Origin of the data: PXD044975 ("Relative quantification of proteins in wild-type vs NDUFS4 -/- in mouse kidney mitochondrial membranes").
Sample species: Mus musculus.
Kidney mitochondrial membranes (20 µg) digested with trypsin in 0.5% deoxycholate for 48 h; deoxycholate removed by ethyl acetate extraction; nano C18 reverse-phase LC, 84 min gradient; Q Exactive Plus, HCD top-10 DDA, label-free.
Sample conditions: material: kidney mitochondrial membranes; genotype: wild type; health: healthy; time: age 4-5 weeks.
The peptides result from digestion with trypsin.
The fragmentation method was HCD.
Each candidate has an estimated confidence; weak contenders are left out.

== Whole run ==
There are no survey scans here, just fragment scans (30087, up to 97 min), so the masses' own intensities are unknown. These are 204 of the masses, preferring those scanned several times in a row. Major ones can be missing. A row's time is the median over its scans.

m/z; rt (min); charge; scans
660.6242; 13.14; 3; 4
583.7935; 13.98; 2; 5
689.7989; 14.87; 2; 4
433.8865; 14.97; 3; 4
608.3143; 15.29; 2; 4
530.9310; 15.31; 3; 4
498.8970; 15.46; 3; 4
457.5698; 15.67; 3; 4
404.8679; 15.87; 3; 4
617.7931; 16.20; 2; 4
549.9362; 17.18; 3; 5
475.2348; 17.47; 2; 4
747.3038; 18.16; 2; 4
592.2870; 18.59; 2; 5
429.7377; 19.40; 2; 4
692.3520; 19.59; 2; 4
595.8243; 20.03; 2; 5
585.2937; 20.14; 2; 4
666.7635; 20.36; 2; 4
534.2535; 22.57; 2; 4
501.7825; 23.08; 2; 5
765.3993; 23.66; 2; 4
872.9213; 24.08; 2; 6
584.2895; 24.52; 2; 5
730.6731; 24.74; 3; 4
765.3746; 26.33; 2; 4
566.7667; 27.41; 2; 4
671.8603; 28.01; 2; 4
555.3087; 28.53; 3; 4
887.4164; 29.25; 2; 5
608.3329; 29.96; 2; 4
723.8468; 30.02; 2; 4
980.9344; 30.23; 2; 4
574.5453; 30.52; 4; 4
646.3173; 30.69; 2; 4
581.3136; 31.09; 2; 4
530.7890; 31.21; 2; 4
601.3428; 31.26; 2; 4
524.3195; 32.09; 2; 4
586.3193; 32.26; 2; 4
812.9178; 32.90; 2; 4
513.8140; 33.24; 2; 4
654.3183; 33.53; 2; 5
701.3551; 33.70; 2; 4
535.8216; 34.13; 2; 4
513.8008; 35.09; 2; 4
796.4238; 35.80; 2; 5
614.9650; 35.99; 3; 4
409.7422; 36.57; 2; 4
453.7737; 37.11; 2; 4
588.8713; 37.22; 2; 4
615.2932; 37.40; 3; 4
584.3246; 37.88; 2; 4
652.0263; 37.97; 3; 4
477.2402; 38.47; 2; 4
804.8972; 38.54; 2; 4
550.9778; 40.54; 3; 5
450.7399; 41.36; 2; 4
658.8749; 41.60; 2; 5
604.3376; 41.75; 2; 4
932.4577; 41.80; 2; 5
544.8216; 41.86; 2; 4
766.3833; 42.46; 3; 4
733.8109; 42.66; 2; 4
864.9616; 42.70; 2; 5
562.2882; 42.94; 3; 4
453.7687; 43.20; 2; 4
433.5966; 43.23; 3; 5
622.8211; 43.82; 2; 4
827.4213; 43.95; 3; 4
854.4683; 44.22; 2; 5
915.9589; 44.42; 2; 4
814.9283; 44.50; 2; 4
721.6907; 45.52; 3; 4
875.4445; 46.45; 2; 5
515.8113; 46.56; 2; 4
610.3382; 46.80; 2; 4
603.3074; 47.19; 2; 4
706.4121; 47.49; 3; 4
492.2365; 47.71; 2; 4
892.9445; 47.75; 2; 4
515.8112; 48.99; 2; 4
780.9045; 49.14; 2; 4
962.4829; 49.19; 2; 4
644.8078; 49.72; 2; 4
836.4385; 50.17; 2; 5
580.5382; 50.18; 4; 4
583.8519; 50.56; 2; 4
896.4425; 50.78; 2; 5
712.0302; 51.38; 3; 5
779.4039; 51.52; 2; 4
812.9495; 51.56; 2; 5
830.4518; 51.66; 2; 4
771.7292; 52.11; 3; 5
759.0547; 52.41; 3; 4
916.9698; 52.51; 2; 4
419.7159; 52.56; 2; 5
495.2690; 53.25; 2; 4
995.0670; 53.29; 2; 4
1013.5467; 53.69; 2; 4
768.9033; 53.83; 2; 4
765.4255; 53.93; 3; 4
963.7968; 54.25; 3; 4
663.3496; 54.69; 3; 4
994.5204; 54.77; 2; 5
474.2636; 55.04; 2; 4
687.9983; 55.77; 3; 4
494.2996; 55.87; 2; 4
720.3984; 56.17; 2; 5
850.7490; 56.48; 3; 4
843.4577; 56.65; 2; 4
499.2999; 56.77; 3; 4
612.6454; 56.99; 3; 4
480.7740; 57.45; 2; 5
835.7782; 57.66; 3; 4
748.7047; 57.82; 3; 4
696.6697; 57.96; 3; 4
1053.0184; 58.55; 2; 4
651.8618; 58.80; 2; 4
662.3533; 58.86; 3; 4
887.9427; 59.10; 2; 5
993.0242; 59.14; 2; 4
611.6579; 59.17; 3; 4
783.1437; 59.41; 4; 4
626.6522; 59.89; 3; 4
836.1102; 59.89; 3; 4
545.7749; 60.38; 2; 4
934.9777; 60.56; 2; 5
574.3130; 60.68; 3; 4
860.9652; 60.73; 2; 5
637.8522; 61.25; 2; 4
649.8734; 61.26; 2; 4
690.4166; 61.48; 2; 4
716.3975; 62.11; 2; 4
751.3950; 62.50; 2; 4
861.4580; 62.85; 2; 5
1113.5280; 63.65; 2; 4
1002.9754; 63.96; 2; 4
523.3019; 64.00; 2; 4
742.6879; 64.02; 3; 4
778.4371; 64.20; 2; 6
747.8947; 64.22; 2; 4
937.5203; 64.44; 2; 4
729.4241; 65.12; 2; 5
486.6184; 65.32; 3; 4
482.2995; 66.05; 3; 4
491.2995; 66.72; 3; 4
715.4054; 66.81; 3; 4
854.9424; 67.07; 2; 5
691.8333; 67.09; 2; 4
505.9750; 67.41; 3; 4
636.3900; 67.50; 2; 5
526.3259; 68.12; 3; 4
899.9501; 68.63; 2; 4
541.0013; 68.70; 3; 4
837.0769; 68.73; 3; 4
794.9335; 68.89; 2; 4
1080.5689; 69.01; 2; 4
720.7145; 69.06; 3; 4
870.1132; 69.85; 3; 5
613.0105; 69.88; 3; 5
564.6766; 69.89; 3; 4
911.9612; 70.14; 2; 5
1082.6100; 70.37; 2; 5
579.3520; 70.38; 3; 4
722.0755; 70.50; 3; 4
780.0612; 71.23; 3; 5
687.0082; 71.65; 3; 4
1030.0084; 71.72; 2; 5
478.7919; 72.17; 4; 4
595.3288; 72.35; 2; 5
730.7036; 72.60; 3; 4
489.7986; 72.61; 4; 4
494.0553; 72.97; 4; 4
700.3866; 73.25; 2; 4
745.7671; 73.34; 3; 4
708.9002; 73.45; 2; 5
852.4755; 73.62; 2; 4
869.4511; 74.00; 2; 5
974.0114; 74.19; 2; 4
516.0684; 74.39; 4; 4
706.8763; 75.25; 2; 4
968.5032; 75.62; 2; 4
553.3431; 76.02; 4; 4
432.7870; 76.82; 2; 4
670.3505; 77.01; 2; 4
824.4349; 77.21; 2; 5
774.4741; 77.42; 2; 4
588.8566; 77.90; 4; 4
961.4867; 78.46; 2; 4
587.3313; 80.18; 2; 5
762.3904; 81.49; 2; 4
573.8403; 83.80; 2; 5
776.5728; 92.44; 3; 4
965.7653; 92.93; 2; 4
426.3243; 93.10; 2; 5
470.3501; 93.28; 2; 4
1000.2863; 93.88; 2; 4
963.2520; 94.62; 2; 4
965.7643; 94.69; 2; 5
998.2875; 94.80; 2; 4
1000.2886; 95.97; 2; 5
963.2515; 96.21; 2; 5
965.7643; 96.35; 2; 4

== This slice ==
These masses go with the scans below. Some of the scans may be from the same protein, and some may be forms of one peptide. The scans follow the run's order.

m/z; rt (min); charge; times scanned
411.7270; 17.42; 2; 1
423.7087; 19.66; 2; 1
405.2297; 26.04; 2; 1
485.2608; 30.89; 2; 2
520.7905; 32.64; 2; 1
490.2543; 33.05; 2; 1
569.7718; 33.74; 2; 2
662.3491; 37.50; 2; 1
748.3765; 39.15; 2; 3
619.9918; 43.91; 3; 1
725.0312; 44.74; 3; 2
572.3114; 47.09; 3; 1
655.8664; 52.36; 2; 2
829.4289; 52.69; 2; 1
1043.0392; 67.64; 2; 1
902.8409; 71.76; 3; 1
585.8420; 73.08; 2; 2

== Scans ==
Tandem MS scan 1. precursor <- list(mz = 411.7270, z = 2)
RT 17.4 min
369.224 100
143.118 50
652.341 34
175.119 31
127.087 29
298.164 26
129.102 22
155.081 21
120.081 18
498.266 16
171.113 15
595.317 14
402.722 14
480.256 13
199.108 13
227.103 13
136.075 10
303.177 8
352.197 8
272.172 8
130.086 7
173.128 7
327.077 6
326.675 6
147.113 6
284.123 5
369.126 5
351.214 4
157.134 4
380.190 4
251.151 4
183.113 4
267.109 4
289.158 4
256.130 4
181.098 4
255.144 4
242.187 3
Likeliest peptide: GLGPEPPR
How sure: 99%
Runners-up: none found
Protein: Acyl-coenzyme A diphosphatase NUDT19 (Nudt19, P11930)
Marked peaks: internal GP-CO = 127.087 | a(2) = 143.118 | internal GP = 155.081 | b(2) = 171.113 | y(1) = 175.119 | internal PE-CO = 199.108 | internal PE = 227.103 | y(2)-NH3 = 255.144 | y(2) = 272.172 | internal GPE = 284.123 | y(5)-H2O++ = 289.158 | y(5)++ = 298.164 | y(6)++ = 326.675 | y(3)-H2O = 351.214 | y(3)-NH3 = 352.197 | y(3) = 369.224 | prec-H2O++ = 402.722 | y(4)-H2O = 480.256 | y(4) = 498.266 | y(5) = 595.317 | y(6) = 652.341

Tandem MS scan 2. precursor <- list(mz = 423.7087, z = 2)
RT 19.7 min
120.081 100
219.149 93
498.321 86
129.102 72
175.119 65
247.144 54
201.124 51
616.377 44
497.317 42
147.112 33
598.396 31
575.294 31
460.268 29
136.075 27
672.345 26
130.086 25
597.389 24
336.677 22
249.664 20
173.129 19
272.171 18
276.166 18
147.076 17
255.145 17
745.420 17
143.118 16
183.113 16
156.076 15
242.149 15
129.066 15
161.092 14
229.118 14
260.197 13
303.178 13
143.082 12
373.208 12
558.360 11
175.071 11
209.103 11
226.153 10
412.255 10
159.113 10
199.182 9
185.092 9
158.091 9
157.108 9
Likeliest peptide: SSPDWVR
How sure: 95%
Runners-up: none found
Protein: Acyl-coenzyme A diphosphatase NUDT19 (Nudt19, P11930)
Marked peaks: a(2) = 147.076 | y(1)-H2O = 157.108 | y(1)-NH3 = 158.091 | b(2) = 175.071 | y(1) = 175.119 | y(5)++ = 336.677 | y(3) = 460.268 | y(4) = 575.294 | y(5) = 672.345

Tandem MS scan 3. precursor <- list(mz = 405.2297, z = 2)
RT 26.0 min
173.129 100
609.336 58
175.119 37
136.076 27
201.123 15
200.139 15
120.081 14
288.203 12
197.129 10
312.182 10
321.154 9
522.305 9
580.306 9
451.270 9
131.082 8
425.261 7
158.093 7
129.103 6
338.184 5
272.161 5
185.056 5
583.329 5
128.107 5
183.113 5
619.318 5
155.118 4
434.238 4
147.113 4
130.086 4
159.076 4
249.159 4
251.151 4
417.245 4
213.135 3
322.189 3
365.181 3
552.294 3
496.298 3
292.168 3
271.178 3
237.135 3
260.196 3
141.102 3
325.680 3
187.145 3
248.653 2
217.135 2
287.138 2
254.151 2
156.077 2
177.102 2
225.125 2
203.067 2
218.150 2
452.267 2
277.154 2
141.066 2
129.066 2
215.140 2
Likeliest peptide: SLSALYR
How sure: 98%
Runners-up: none found
Protein: Acyl-coenzyme A diphosphatase NUDT19 (Nudt19, P11930)
Marked peaks: internal SA-CO = 131.082 | imm(Y) = 136.076 | internal SA-H2O = 141.066 | y(1)-NH3 = 158.093 | internal SA = 159.076 | a(2) = 173.129 | y(1) = 175.119 | b(2)-H2O = 183.113 | b(2) = 201.123 | internal LY-CO = 249.159 | internal LSA-H2O = 254.151 | internal LSA = 272.161 | internal LY = 277.154 | y(2)-NH3 = 321.154 | y(2) = 338.184 | y(3)-NH3 = 434.238 | y(3) = 451.270 | y(4) = 522.305 | y(5) = 609.336

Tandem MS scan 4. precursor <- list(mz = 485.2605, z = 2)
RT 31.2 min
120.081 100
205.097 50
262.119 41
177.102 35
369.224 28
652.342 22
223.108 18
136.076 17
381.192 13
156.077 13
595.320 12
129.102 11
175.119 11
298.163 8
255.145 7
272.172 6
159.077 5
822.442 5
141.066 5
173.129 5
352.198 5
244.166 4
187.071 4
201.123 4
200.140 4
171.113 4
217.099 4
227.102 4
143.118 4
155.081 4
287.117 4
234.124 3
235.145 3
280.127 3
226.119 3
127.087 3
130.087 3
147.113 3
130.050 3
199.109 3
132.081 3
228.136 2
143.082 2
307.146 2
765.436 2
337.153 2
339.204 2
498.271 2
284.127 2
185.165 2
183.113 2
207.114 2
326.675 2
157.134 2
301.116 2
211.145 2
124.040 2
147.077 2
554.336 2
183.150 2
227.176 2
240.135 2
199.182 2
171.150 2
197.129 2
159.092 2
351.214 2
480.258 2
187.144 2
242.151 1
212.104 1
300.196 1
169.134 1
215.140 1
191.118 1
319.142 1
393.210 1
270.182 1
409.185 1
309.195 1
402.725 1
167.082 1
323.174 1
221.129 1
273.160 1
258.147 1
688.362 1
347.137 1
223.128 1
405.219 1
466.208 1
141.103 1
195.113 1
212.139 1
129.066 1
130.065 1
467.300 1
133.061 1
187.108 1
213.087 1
Relative to scan 1, the neutral mass is about 147.07 Da heavier. Shared peaks include that scan's y(1), y(2), y(3), y(4), y(5), y(5)++, y(6) and y(6)++.
Likeliest peptide: FGLGPEPPR
How sure: 99%
Runners-up: none found
Protein: Acyl-coenzyme A diphosphatase NUDT19 (Nudt19, P11930)
Marked peaks: imm(F) = 120.081 | internal GP-CO = 127.087 | internal GL-CO = 143.118 | internal GP = 155.081 | internal GL = 171.113 | y(1) = 175.119 | a(2) = 177.102 | internal PP = 195.113 | internal PE-CO = 199.109 | b(2) = 205.097 | internal PE = 227.102 | internal GLG = 228.136 | y(2)-NH3 = 255.145 | y(2) = 272.172 | internal GPE = 284.127 | y(5)++ = 298.163 | y(6)++ = 326.675 | y(3)-H2O = 351.214 | y(3)-NH3 = 352.198 | y(3) = 369.224 | y(8)-H2O++ = 402.725 | y(4)-H2O = 480.258 | y(4) = 498.271 | y(5) = 595.320 | y(6) = 652.342 | y(8) = 822.442

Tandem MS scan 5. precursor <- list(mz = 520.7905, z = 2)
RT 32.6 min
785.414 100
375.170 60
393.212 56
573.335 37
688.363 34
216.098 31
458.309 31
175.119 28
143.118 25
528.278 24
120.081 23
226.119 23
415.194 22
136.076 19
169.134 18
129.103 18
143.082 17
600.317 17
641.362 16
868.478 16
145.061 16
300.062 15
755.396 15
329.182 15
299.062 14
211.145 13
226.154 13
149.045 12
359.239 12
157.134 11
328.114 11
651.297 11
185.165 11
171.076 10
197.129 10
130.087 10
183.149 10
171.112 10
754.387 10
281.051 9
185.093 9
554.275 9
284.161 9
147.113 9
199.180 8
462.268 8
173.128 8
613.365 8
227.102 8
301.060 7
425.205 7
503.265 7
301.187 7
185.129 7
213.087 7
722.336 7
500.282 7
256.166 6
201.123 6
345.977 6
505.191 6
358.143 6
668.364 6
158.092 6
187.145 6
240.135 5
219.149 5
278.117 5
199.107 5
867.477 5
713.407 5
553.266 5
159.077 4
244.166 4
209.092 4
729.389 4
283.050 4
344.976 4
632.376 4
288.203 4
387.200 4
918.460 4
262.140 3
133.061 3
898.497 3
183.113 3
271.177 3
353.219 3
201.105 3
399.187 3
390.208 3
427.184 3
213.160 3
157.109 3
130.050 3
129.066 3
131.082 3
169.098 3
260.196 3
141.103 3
Likeliest peptide: AALPDDVALR
How sure: 99%
Runners-up: none found
Protein: Acyl-coenzyme A diphosphatase NUDT19 (Nudt19, P11930)
Marked peaks: b(2) = 143.082 | y(1)-H2O = 157.109 | y(1)-NH3 = 158.092 | y(1) = 175.119 | b(3) = 256.166 | y(2)-NH3 = 271.177 | y(2) = 288.203 | internal PDD = 328.114 | b(4) = 353.219 | y(3) = 359.239 | y(7)++ = 393.212 | internal PDDV = 427.184 | y(4) = 458.309 | y(5) = 573.335 | y(6) = 688.363 | y(7) = 785.414 | y(8) = 898.497

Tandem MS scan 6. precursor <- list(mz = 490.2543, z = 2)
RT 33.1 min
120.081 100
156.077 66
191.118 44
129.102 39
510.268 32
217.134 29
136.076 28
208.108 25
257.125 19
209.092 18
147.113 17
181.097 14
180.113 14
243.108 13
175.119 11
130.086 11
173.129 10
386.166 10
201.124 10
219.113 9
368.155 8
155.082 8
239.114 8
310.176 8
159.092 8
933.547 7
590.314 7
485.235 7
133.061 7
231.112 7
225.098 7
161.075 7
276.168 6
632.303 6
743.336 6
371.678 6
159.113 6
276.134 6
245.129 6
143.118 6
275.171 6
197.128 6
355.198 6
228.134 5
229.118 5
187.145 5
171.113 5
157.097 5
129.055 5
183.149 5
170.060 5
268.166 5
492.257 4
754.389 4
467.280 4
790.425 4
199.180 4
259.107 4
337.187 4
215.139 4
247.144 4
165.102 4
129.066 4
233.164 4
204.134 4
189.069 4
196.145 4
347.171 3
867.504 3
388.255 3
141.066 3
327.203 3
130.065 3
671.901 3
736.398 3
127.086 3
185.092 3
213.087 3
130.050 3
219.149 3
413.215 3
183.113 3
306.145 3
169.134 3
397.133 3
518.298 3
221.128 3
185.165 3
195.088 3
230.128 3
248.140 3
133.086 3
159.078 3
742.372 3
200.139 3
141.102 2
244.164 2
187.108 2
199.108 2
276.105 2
Likeliest peptide: QPPFPGLSH
How sure: 99%
Runners-up: none found
Protein: Acyl-coenzyme A diphosphatase NUDT19 (Nudt19, P11930)
Marked peaks: imm(F) = 120.081 | y(1) = 156.077 | b(2)-H2O = 208.108 | b(2)-NH3 = 209.092 | y(2)-H2O = 225.098 | y(2) = 243.108 | internal PGL = 268.166 | b(3)-NH3 = 306.145 | internal PGLS = 355.198 | y(4) = 413.215 | y(5)-H2O = 492.257 | y(5) = 510.268 | y(7) = 754.389

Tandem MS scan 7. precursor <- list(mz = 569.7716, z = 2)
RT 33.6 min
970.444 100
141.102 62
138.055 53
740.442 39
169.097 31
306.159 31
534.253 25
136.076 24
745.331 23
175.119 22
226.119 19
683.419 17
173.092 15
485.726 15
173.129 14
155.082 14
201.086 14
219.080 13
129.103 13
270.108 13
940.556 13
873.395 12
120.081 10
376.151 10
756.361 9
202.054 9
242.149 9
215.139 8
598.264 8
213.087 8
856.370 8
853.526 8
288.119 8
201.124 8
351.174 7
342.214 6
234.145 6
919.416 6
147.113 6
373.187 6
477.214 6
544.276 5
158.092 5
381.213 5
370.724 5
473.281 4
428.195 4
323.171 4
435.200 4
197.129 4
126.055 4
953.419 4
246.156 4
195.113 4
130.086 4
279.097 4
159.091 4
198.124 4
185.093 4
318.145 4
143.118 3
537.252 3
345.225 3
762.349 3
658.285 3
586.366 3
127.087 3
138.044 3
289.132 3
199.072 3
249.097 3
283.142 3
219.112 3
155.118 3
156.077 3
Likeliest peptide: APPQFYEMR
How sure: 99%
Runners-up: none found
Protein: Acyl-coenzyme A diphosphatase NUDT19 (Nudt19, P11930)
Marked peaks: imm(F) = 120.081 | imm(Y) = 136.076 | a(2) = 141.102 | y(1)-NH3 = 158.092 | b(2) = 169.097 | y(1) = 175.119 | internal PP = 195.113 | internal PQ-CO = 198.124 | internal PQ = 226.119 | y(2)-NH3 = 289.132 | y(2) = 306.159 | internal PPQ = 323.171 | internal PQF = 373.187 | y(6)-H2O++ = 428.195 | y(3) = 435.200 | y(7)-NH3++ = 477.214 | y(7)++ = 485.726 | y(8)++ = 534.253 | y(4) = 598.264 | y(5) = 745.331 | internal PPQFYE = 762.349 | y(6)-NH3 = 856.370 | y(6) = 873.395 | y(7)-NH3 = 953.419 | y(7) = 970.444

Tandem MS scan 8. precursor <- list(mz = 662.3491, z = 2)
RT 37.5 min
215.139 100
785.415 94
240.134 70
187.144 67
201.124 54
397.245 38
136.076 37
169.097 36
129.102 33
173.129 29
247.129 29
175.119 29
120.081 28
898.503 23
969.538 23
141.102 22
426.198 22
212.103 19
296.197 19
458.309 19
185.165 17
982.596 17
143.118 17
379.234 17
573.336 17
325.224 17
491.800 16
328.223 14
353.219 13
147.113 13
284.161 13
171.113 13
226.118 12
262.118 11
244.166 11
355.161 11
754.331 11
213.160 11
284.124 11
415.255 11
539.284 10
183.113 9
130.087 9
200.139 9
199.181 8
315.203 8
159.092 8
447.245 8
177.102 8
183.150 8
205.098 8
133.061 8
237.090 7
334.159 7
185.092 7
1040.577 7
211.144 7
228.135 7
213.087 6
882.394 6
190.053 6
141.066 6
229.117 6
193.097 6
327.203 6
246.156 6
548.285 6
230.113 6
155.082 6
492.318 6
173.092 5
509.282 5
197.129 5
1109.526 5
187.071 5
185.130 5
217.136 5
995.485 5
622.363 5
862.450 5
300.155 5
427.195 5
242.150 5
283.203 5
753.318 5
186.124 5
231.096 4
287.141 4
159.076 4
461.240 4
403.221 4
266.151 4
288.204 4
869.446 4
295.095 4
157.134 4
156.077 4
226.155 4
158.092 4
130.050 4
Compared with scan 5, this peptide measures about 283.12 Da heavier. Recurring here: scan 5's y(1), y(2), y(4), y(5), y(7) and y(8). Shifted by that mass: scan 5's b(2) to 426.198 (b(5) here), b(3) to 539.284 (b(6) here).
Likeliest peptide: ADPAALPDDVALR
How sure: 99%
Runners-up: none found
Protein: Acyl-coenzyme A diphosphatase NUDT19 (Nudt19, P11930)
Marked peaks: y(1)-NH3 = 158.092 | a(2) = 159.076 | y(1) = 175.119 | b(2) = 187.071 | b(3) = 284.124 | y(2) = 288.204 | b(4) = 355.161 | b(5) = 426.198 | y(4) = 458.309 | b(6) = 539.284 | y(5) = 573.336 | y(7) = 785.415 | y(8) = 898.503 | y(9) = 969.538 | y(10) = 1040.577

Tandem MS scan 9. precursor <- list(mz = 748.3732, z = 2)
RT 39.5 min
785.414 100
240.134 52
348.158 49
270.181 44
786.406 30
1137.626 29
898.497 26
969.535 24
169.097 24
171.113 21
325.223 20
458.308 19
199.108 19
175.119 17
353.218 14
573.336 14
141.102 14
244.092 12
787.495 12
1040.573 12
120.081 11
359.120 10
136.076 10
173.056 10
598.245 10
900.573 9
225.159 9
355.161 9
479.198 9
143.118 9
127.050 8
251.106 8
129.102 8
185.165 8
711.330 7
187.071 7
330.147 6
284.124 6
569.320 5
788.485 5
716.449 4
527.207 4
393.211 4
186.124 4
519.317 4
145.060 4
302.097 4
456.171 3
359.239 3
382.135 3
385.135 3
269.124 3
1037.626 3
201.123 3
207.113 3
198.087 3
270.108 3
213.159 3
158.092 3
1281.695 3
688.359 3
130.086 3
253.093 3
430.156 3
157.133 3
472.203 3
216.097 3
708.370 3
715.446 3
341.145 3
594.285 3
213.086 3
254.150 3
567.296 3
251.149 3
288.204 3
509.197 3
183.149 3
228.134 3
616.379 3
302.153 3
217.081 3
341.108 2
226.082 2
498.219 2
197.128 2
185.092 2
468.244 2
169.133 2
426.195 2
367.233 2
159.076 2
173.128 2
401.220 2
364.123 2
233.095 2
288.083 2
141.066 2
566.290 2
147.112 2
Relative to scan 8, the neutral mass is about 172.05 Da heavier. Shared peaks include scan 8's y(1), y(2), y(4), y(5), y(7), y(8), y(9) and y(10). Shifted by that mass: that scan's b(2) to 359.120 (b(4) here), b(3) to 456.171 (b(5) here), b(4) to 527.207 (b(6) here), b(5) to 598.245 (b(7) here), b(6) to 711.330 (b(8) here).
Likeliest peptide: GDADPAALPDDVALR
How sure: 99%
Runners-up: none found
Protein: Acyl-coenzyme A diphosphatase NUDT19 (Nudt19, P11930)
Marked peaks: a(2) = 145.060 | y(1)-NH3 = 158.092 | b(2) = 173.056 | y(1) = 175.119 | a(3) = 216.097 | b(3)-H2O = 226.082 | internal PAA = 240.134 | b(3) = 244.092 | internal ADP = 284.124 | y(2) = 288.204 | internal DAD = 302.097 | b(4)-H2O = 341.108 | internal PAAL = 353.218 | internal ADPA = 355.161 | b(4) = 359.120 | y(3) = 359.239 | y(7)++ = 393.211 | b(5) = 456.171 | y(4) = 458.308 | internal PDDVA = 498.219 | b(6)-H2O = 509.197 | b(6) = 527.207 | y(11)++ = 569.320 | y(5) = 573.336 | b(7) = 598.245 | y(6) = 688.359 | b(8) = 711.330 | y(7) = 785.414 | y(8) = 898.497 | y(9) = 969.535 | y(10) = 1040.573 | y(11) = 1137.626

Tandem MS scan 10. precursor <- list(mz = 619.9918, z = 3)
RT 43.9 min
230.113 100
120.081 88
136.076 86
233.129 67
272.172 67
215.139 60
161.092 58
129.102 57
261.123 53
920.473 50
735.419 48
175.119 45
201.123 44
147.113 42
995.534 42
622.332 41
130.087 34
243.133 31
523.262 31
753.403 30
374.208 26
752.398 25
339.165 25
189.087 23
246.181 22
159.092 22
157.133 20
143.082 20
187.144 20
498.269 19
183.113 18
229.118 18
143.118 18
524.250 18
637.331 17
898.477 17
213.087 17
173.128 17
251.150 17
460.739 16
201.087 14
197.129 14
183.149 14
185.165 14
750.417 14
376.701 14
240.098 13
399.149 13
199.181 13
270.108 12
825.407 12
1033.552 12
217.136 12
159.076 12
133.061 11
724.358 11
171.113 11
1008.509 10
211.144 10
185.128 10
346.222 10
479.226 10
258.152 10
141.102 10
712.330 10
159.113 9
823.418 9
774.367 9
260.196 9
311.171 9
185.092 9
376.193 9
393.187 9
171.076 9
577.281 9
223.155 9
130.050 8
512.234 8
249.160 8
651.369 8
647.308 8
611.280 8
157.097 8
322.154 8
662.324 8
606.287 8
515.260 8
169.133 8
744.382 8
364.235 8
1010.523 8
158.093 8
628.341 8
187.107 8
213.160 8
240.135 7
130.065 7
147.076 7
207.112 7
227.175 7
Likeliest peptide: TSDGTIHLLPGDELYVK
How sure: 99%
Runners-up: none found
Protein: Acyl-coenzyme A diphosphatase NUDT19 (Nudt19, P11930)
Marked peaks: y(1)-H2O = 129.102 | y(1)-NH3 = 130.087 | imm(Y) = 136.076 | y(1) = 147.113 | a(2) = 161.092 | b(2)-H2O = 171.076 | b(2) = 189.087 | y(2) = 246.181 | y(8)++ = 460.739 | y(5) = 651.369 | b(7) = 712.330 | y(7) = 823.418 | b(8) = 825.407 | y(8) = 920.473 | y(9) = 1033.552

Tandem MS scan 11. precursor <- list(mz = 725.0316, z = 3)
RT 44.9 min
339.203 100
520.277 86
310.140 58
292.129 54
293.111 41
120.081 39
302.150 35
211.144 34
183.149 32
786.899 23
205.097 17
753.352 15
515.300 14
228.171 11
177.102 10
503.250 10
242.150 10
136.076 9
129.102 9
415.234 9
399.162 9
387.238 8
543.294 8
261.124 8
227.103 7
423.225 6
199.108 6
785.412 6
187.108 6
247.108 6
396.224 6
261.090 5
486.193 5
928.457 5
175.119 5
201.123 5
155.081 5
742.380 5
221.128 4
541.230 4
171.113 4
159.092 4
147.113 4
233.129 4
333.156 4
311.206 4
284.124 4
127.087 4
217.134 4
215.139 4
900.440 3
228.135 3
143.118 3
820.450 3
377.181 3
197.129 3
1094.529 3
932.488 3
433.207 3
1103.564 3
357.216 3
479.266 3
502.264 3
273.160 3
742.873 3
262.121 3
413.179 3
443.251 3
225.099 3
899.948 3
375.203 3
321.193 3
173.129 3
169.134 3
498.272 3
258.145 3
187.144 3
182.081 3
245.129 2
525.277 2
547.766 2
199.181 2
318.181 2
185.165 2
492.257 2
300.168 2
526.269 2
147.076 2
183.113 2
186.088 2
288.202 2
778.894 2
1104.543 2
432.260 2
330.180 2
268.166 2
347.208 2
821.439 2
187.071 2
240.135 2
Relative to scan 4, the neutral mass is about 1203.57 Da heavier. Recurring here: that scan's b(2). Moved by the same mass, divided by the ion's charge: scan 4's y(5)++ to 899.948 (y(17)++ here), y(6)++ to 928.457 (y(18)++ here).
Likeliest peptide: FGLGPEPPRQPPFPGLSHGDA
How sure: 90%
Runners-up: none found
Protein: Acyl-coenzyme A diphosphatase NUDT19 (Nudt19, P11930)
Marked peaks: imm(F) = 120.081 | a(2) = 177.102 | y(2)-H2O = 187.071 | b(2) = 205.097 | b(3)-H2O = 300.168 | b(3) = 318.181 | a(4) = 347.208 | b(4) = 375.203 | y(8)++ = 377.181 | y(4) = 399.162 | y(5) = 486.193 | y(11)++ = 547.766 | y(8) = 753.352 | y(15)++ = 786.899 | y(17)++ = 899.948 | y(18)++ = 928.457 | y(11) = 1094.529

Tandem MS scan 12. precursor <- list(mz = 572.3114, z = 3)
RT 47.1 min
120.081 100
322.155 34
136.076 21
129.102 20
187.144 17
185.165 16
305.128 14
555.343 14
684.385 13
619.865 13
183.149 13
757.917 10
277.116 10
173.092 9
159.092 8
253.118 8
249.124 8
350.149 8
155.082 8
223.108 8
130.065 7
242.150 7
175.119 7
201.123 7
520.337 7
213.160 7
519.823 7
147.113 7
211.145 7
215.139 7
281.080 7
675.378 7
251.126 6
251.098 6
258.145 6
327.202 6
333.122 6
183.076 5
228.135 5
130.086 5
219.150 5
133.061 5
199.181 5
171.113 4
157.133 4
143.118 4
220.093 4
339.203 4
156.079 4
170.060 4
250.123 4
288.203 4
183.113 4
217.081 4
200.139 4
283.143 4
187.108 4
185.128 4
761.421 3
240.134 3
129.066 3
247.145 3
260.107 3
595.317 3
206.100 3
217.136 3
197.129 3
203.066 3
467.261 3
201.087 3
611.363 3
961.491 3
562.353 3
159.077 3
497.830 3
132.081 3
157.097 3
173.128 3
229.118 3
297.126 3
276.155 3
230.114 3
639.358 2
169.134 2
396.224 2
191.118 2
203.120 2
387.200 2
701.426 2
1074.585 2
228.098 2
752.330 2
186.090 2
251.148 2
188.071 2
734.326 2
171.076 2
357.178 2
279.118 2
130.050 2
Likeliest peptide: EAFEEAGVLLLRPRD
How sure: 85%
Runners-up: another sequence or form, 15%
Protein: Acyl-coenzyme A diphosphatase NUDT19 (Nudt19, P11930)
Marked peaks: imm(F) = 120.081 | a(2) = 173.092 | b(2)-H2O = 183.076 | b(2) = 201.087 | internal AGV = 228.135 | internal EAGV = 357.178 | y(3) = 387.200 | y(9)++ = 519.823 | y(10)++ = 555.343 | y(11)++ = 619.865 | y(5)-NH3 = 639.358 | y(12)-H2O++ = 675.378 | y(12)++ = 684.385 | y(13)++ = 757.917

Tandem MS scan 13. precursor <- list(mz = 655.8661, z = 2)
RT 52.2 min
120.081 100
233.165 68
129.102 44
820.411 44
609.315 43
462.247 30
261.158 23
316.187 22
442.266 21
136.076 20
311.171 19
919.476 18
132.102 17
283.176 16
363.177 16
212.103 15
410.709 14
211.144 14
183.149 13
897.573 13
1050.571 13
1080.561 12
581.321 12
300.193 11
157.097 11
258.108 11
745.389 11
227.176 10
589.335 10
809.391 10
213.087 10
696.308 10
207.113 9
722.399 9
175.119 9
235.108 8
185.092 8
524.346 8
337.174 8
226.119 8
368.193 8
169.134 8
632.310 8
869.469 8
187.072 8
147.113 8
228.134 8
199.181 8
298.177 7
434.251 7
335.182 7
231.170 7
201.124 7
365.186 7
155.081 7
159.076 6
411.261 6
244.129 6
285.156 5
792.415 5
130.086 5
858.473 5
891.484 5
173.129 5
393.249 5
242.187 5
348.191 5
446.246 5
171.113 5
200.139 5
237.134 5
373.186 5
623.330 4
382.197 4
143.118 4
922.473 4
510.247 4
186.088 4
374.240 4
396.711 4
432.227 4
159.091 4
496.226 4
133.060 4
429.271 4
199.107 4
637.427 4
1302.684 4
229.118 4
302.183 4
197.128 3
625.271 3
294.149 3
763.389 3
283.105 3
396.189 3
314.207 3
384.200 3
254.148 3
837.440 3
Likeliest peptide: FLPGAHVFPGGVL
How sure: 65%
Runners-up: another sequence or form, 35%
Protein: Acyl-coenzyme A diphosphatase NUDT19 (Nudt19, P11930), if the peptide is right
Marked peaks: imm(F) = 120.081 | y(1) = 132.102 | internal PGG = 212.103 | internal PGA = 226.119 | y(2) = 231.170 | a(2) = 233.165 | b(2) = 261.158 | internal PGGV = 311.171 | internal PGAH = 363.177 | internal HVF = 384.200 | y(5) = 442.266 | internal PGAHV = 462.247 | y(6) = 589.335 | internal PGAHVF = 609.315 | b(6) = 623.330 | b(7) = 722.399 | b(8) = 869.469 | y(11) = 1050.571 | b(11) = 1080.561

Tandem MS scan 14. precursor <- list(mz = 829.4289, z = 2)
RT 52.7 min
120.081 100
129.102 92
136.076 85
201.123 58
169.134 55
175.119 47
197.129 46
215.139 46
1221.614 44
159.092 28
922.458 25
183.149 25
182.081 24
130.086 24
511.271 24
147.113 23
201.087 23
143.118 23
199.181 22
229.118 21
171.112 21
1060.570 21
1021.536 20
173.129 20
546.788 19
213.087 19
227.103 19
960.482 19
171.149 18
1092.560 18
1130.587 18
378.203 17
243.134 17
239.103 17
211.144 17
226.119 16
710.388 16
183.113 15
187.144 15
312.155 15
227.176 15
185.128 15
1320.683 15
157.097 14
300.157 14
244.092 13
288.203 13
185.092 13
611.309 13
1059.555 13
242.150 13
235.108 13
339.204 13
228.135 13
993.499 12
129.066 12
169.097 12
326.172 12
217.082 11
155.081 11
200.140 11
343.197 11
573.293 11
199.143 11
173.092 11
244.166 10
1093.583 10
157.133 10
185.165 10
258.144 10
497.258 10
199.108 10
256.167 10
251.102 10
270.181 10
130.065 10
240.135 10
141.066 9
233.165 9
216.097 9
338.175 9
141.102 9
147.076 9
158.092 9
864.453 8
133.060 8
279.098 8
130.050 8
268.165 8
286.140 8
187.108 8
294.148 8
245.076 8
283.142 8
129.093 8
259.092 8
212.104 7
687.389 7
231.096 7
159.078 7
Likeliest peptide: DIPRVEPDVAEVVGY
How sure: 99%
Runners-up: none found
Protein: Acyl-coenzyme A diphosphatase NUDT19 (Nudt19, P11930)
Marked peaks: imm(Y) = 136.076 | y(1) = 182.081 | a(2) = 201.123 | b(2) = 229.118 | y(2) = 239.103 | internal VVG = 256.167 | internal DVA = 286.140 | internal VAE = 300.157 | internal PDV = 312.155 | b(3) = 326.172 | y(3) = 338.175 | b(9)++ = 511.271 | b(10)++ = 546.788 | b(11)++ = 611.309 | b(6) = 710.388 | b(8) = 922.458 | b(9) = 1021.536 | b(10) = 1092.560 | b(11) = 1221.614 | b(12) = 1320.683

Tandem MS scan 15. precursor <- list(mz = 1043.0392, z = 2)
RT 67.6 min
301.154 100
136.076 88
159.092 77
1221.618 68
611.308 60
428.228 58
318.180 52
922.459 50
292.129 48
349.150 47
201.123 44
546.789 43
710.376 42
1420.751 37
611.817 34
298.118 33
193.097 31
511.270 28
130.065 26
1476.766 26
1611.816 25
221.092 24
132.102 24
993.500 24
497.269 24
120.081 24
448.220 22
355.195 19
Against scan 14, the neutral mass is about 427.22 Da heavier. Shared peaks include that scan's b(6), b(8), b(9)++, b(10)++, b(11) and b(11)++.
Likeliest peptide: DIPRVEPDVAEVVGYQWL
How sure: 90%
Runners-up: none found
Protein: Acyl-coenzyme A diphosphatase NUDT19 (Nudt19, P11930)
Marked peaks: y(1) = 132.102 | imm(Y) = 136.076 | imm(W) = 159.092 | internal GY-CO = 193.097 | a(2) = 201.123 | internal GY = 221.092 | internal YQ = 292.129 | y(2) = 318.180 | internal GYQ = 349.150 | y(3)-H2O = 428.228 | internal VGYQ = 448.220 | b(9)++ = 511.270 | b(10)++ = 546.789 | b(11)++ = 611.308 | b(6) = 710.376 | b(8) = 922.459 | y(8) = 993.500 | b(11) = 1221.618 | b(14) = 1476.766

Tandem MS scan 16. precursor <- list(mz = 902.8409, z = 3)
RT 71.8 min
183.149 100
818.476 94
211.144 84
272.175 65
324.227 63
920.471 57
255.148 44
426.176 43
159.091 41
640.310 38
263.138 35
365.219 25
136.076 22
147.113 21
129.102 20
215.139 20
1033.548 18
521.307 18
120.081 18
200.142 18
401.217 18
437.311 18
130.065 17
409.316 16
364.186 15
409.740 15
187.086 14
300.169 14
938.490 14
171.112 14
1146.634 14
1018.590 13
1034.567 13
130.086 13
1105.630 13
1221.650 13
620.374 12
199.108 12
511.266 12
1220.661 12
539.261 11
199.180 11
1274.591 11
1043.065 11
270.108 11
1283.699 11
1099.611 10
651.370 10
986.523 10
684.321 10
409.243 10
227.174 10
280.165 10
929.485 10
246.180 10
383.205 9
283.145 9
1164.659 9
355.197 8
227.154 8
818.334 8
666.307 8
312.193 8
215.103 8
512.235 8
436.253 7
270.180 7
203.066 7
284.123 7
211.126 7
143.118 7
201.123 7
Compared with scan 10, this peptide measures about 848.55 Da heavier. Shared peaks include scan 10's y(1), y(2), y(5), y(8) and y(9).
Likeliest peptide: WLPIILLTSDGTIHLLPGDELYVK
How sure: 90%
Runners-up: none found
Protein: Acyl-coenzyme A diphosphatase NUDT19 (Nudt19, P11930)
Marked peaks: y(1)-H2O = 129.102 | y(1)-NH3 = 130.086 | imm(Y) = 136.076 | y(1) = 147.113 | imm(W) = 159.091 | y(2) = 246.180 | internal PGD = 270.108 | a(2) = 272.175 | b(2) = 300.169 | internal LPI = 324.227 | y(3) = 409.243 | internal LPII = 437.311 | internal PGDEL = 512.235 | y(5) = 651.370 | y(8) = 920.471 | y(17)++ = 929.485 | y(9) = 1033.548 | y(10) = 1146.634 | y(11) = 1283.699

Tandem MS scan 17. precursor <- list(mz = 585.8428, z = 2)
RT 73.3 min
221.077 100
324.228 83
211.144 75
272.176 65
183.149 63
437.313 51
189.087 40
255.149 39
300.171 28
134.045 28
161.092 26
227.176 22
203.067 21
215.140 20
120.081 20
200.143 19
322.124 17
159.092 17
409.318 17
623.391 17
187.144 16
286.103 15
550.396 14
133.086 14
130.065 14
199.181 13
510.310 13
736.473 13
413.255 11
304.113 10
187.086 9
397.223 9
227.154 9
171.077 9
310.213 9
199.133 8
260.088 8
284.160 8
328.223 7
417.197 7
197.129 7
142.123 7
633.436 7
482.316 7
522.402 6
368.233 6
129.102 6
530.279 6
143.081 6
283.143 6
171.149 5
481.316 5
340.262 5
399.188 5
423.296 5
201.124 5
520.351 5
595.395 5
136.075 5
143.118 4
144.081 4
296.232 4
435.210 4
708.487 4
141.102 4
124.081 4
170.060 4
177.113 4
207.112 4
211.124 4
Likeliest peptide: WLPIILLTSD
How sure: 99%
Runners-up: none found
Protein: Acyl-coenzyme A diphosphatase NUDT19 (Nudt19, P11930)
Marked peaks: y(1) = 134.045 | imm(W) = 159.092 | y(2)-H2O = 203.067 | y(2) = 221.077 | a(2) = 272.176 | b(2) = 300.171 | y(3)-H2O = 304.113 | internal LLT-H2O = 310.213 | y(3) = 322.124 | internal LPI = 324.228 | internal LLT = 328.223 | internal IIL = 340.262 | b(3) = 397.223 | y(4)-H2O = 417.197 | y(4) = 435.210 | internal LPII = 437.313 | b(4) = 510.310 | y(5)-H2O = 530.279 | internal PIILL = 550.396 | a(5) = 595.395 | b(5) = 623.391 | b(6) = 736.473

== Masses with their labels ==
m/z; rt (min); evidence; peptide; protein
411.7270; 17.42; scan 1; GLGPEPPR; Nudt19
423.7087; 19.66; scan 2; SSPDWVR; Nudt19
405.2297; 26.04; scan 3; SLSALYR; Nudt19
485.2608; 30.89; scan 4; FGLGPEPPR; Nudt19
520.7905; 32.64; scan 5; AALPDDVALR; Nudt19
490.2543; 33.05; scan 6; QPPFPGLSH; Nudt19
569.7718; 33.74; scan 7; APPQFYEMR; Nudt19
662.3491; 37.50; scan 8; ADPAALPDDVALR; Nudt19
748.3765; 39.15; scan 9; GDADPAALPDDVALR; Nudt19
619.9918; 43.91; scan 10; TSDGTIHLLPGDELYVK; Nudt19
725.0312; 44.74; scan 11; FGLGPEPPRQPPFPGLSHGDA; Nudt19
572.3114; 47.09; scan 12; EAFEEAGVLLLRPRD; Nudt19
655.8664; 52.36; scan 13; FLPGAHVFPGGVL (uncertain); Nudt19, if the peptide is right
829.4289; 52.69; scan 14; DIPRVEPDVAEVVGY; Nudt19
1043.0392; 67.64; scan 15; DIPRVEPDVAEVVGYQWL; Nudt19
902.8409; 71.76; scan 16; WLPIILLTSDGTIHLLPGDELYVK; Nudt19
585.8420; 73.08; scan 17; WLPIILLTSD; Nudt19

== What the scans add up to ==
- Scans 1, 2, 3, 4, 5, 6, 7, 8, 9, 10, 11, 12, 14, 15, 16 and 17: 16 peptides of Acyl-coenzyme A diphosphatase NUDT19 (Nudt19, P11930). These scans cover residues 57-63, 74-106, 112-126, 202-219, 236-244, 251-257 and 270-293 of its 357 residues. Scan 13 may belong here too.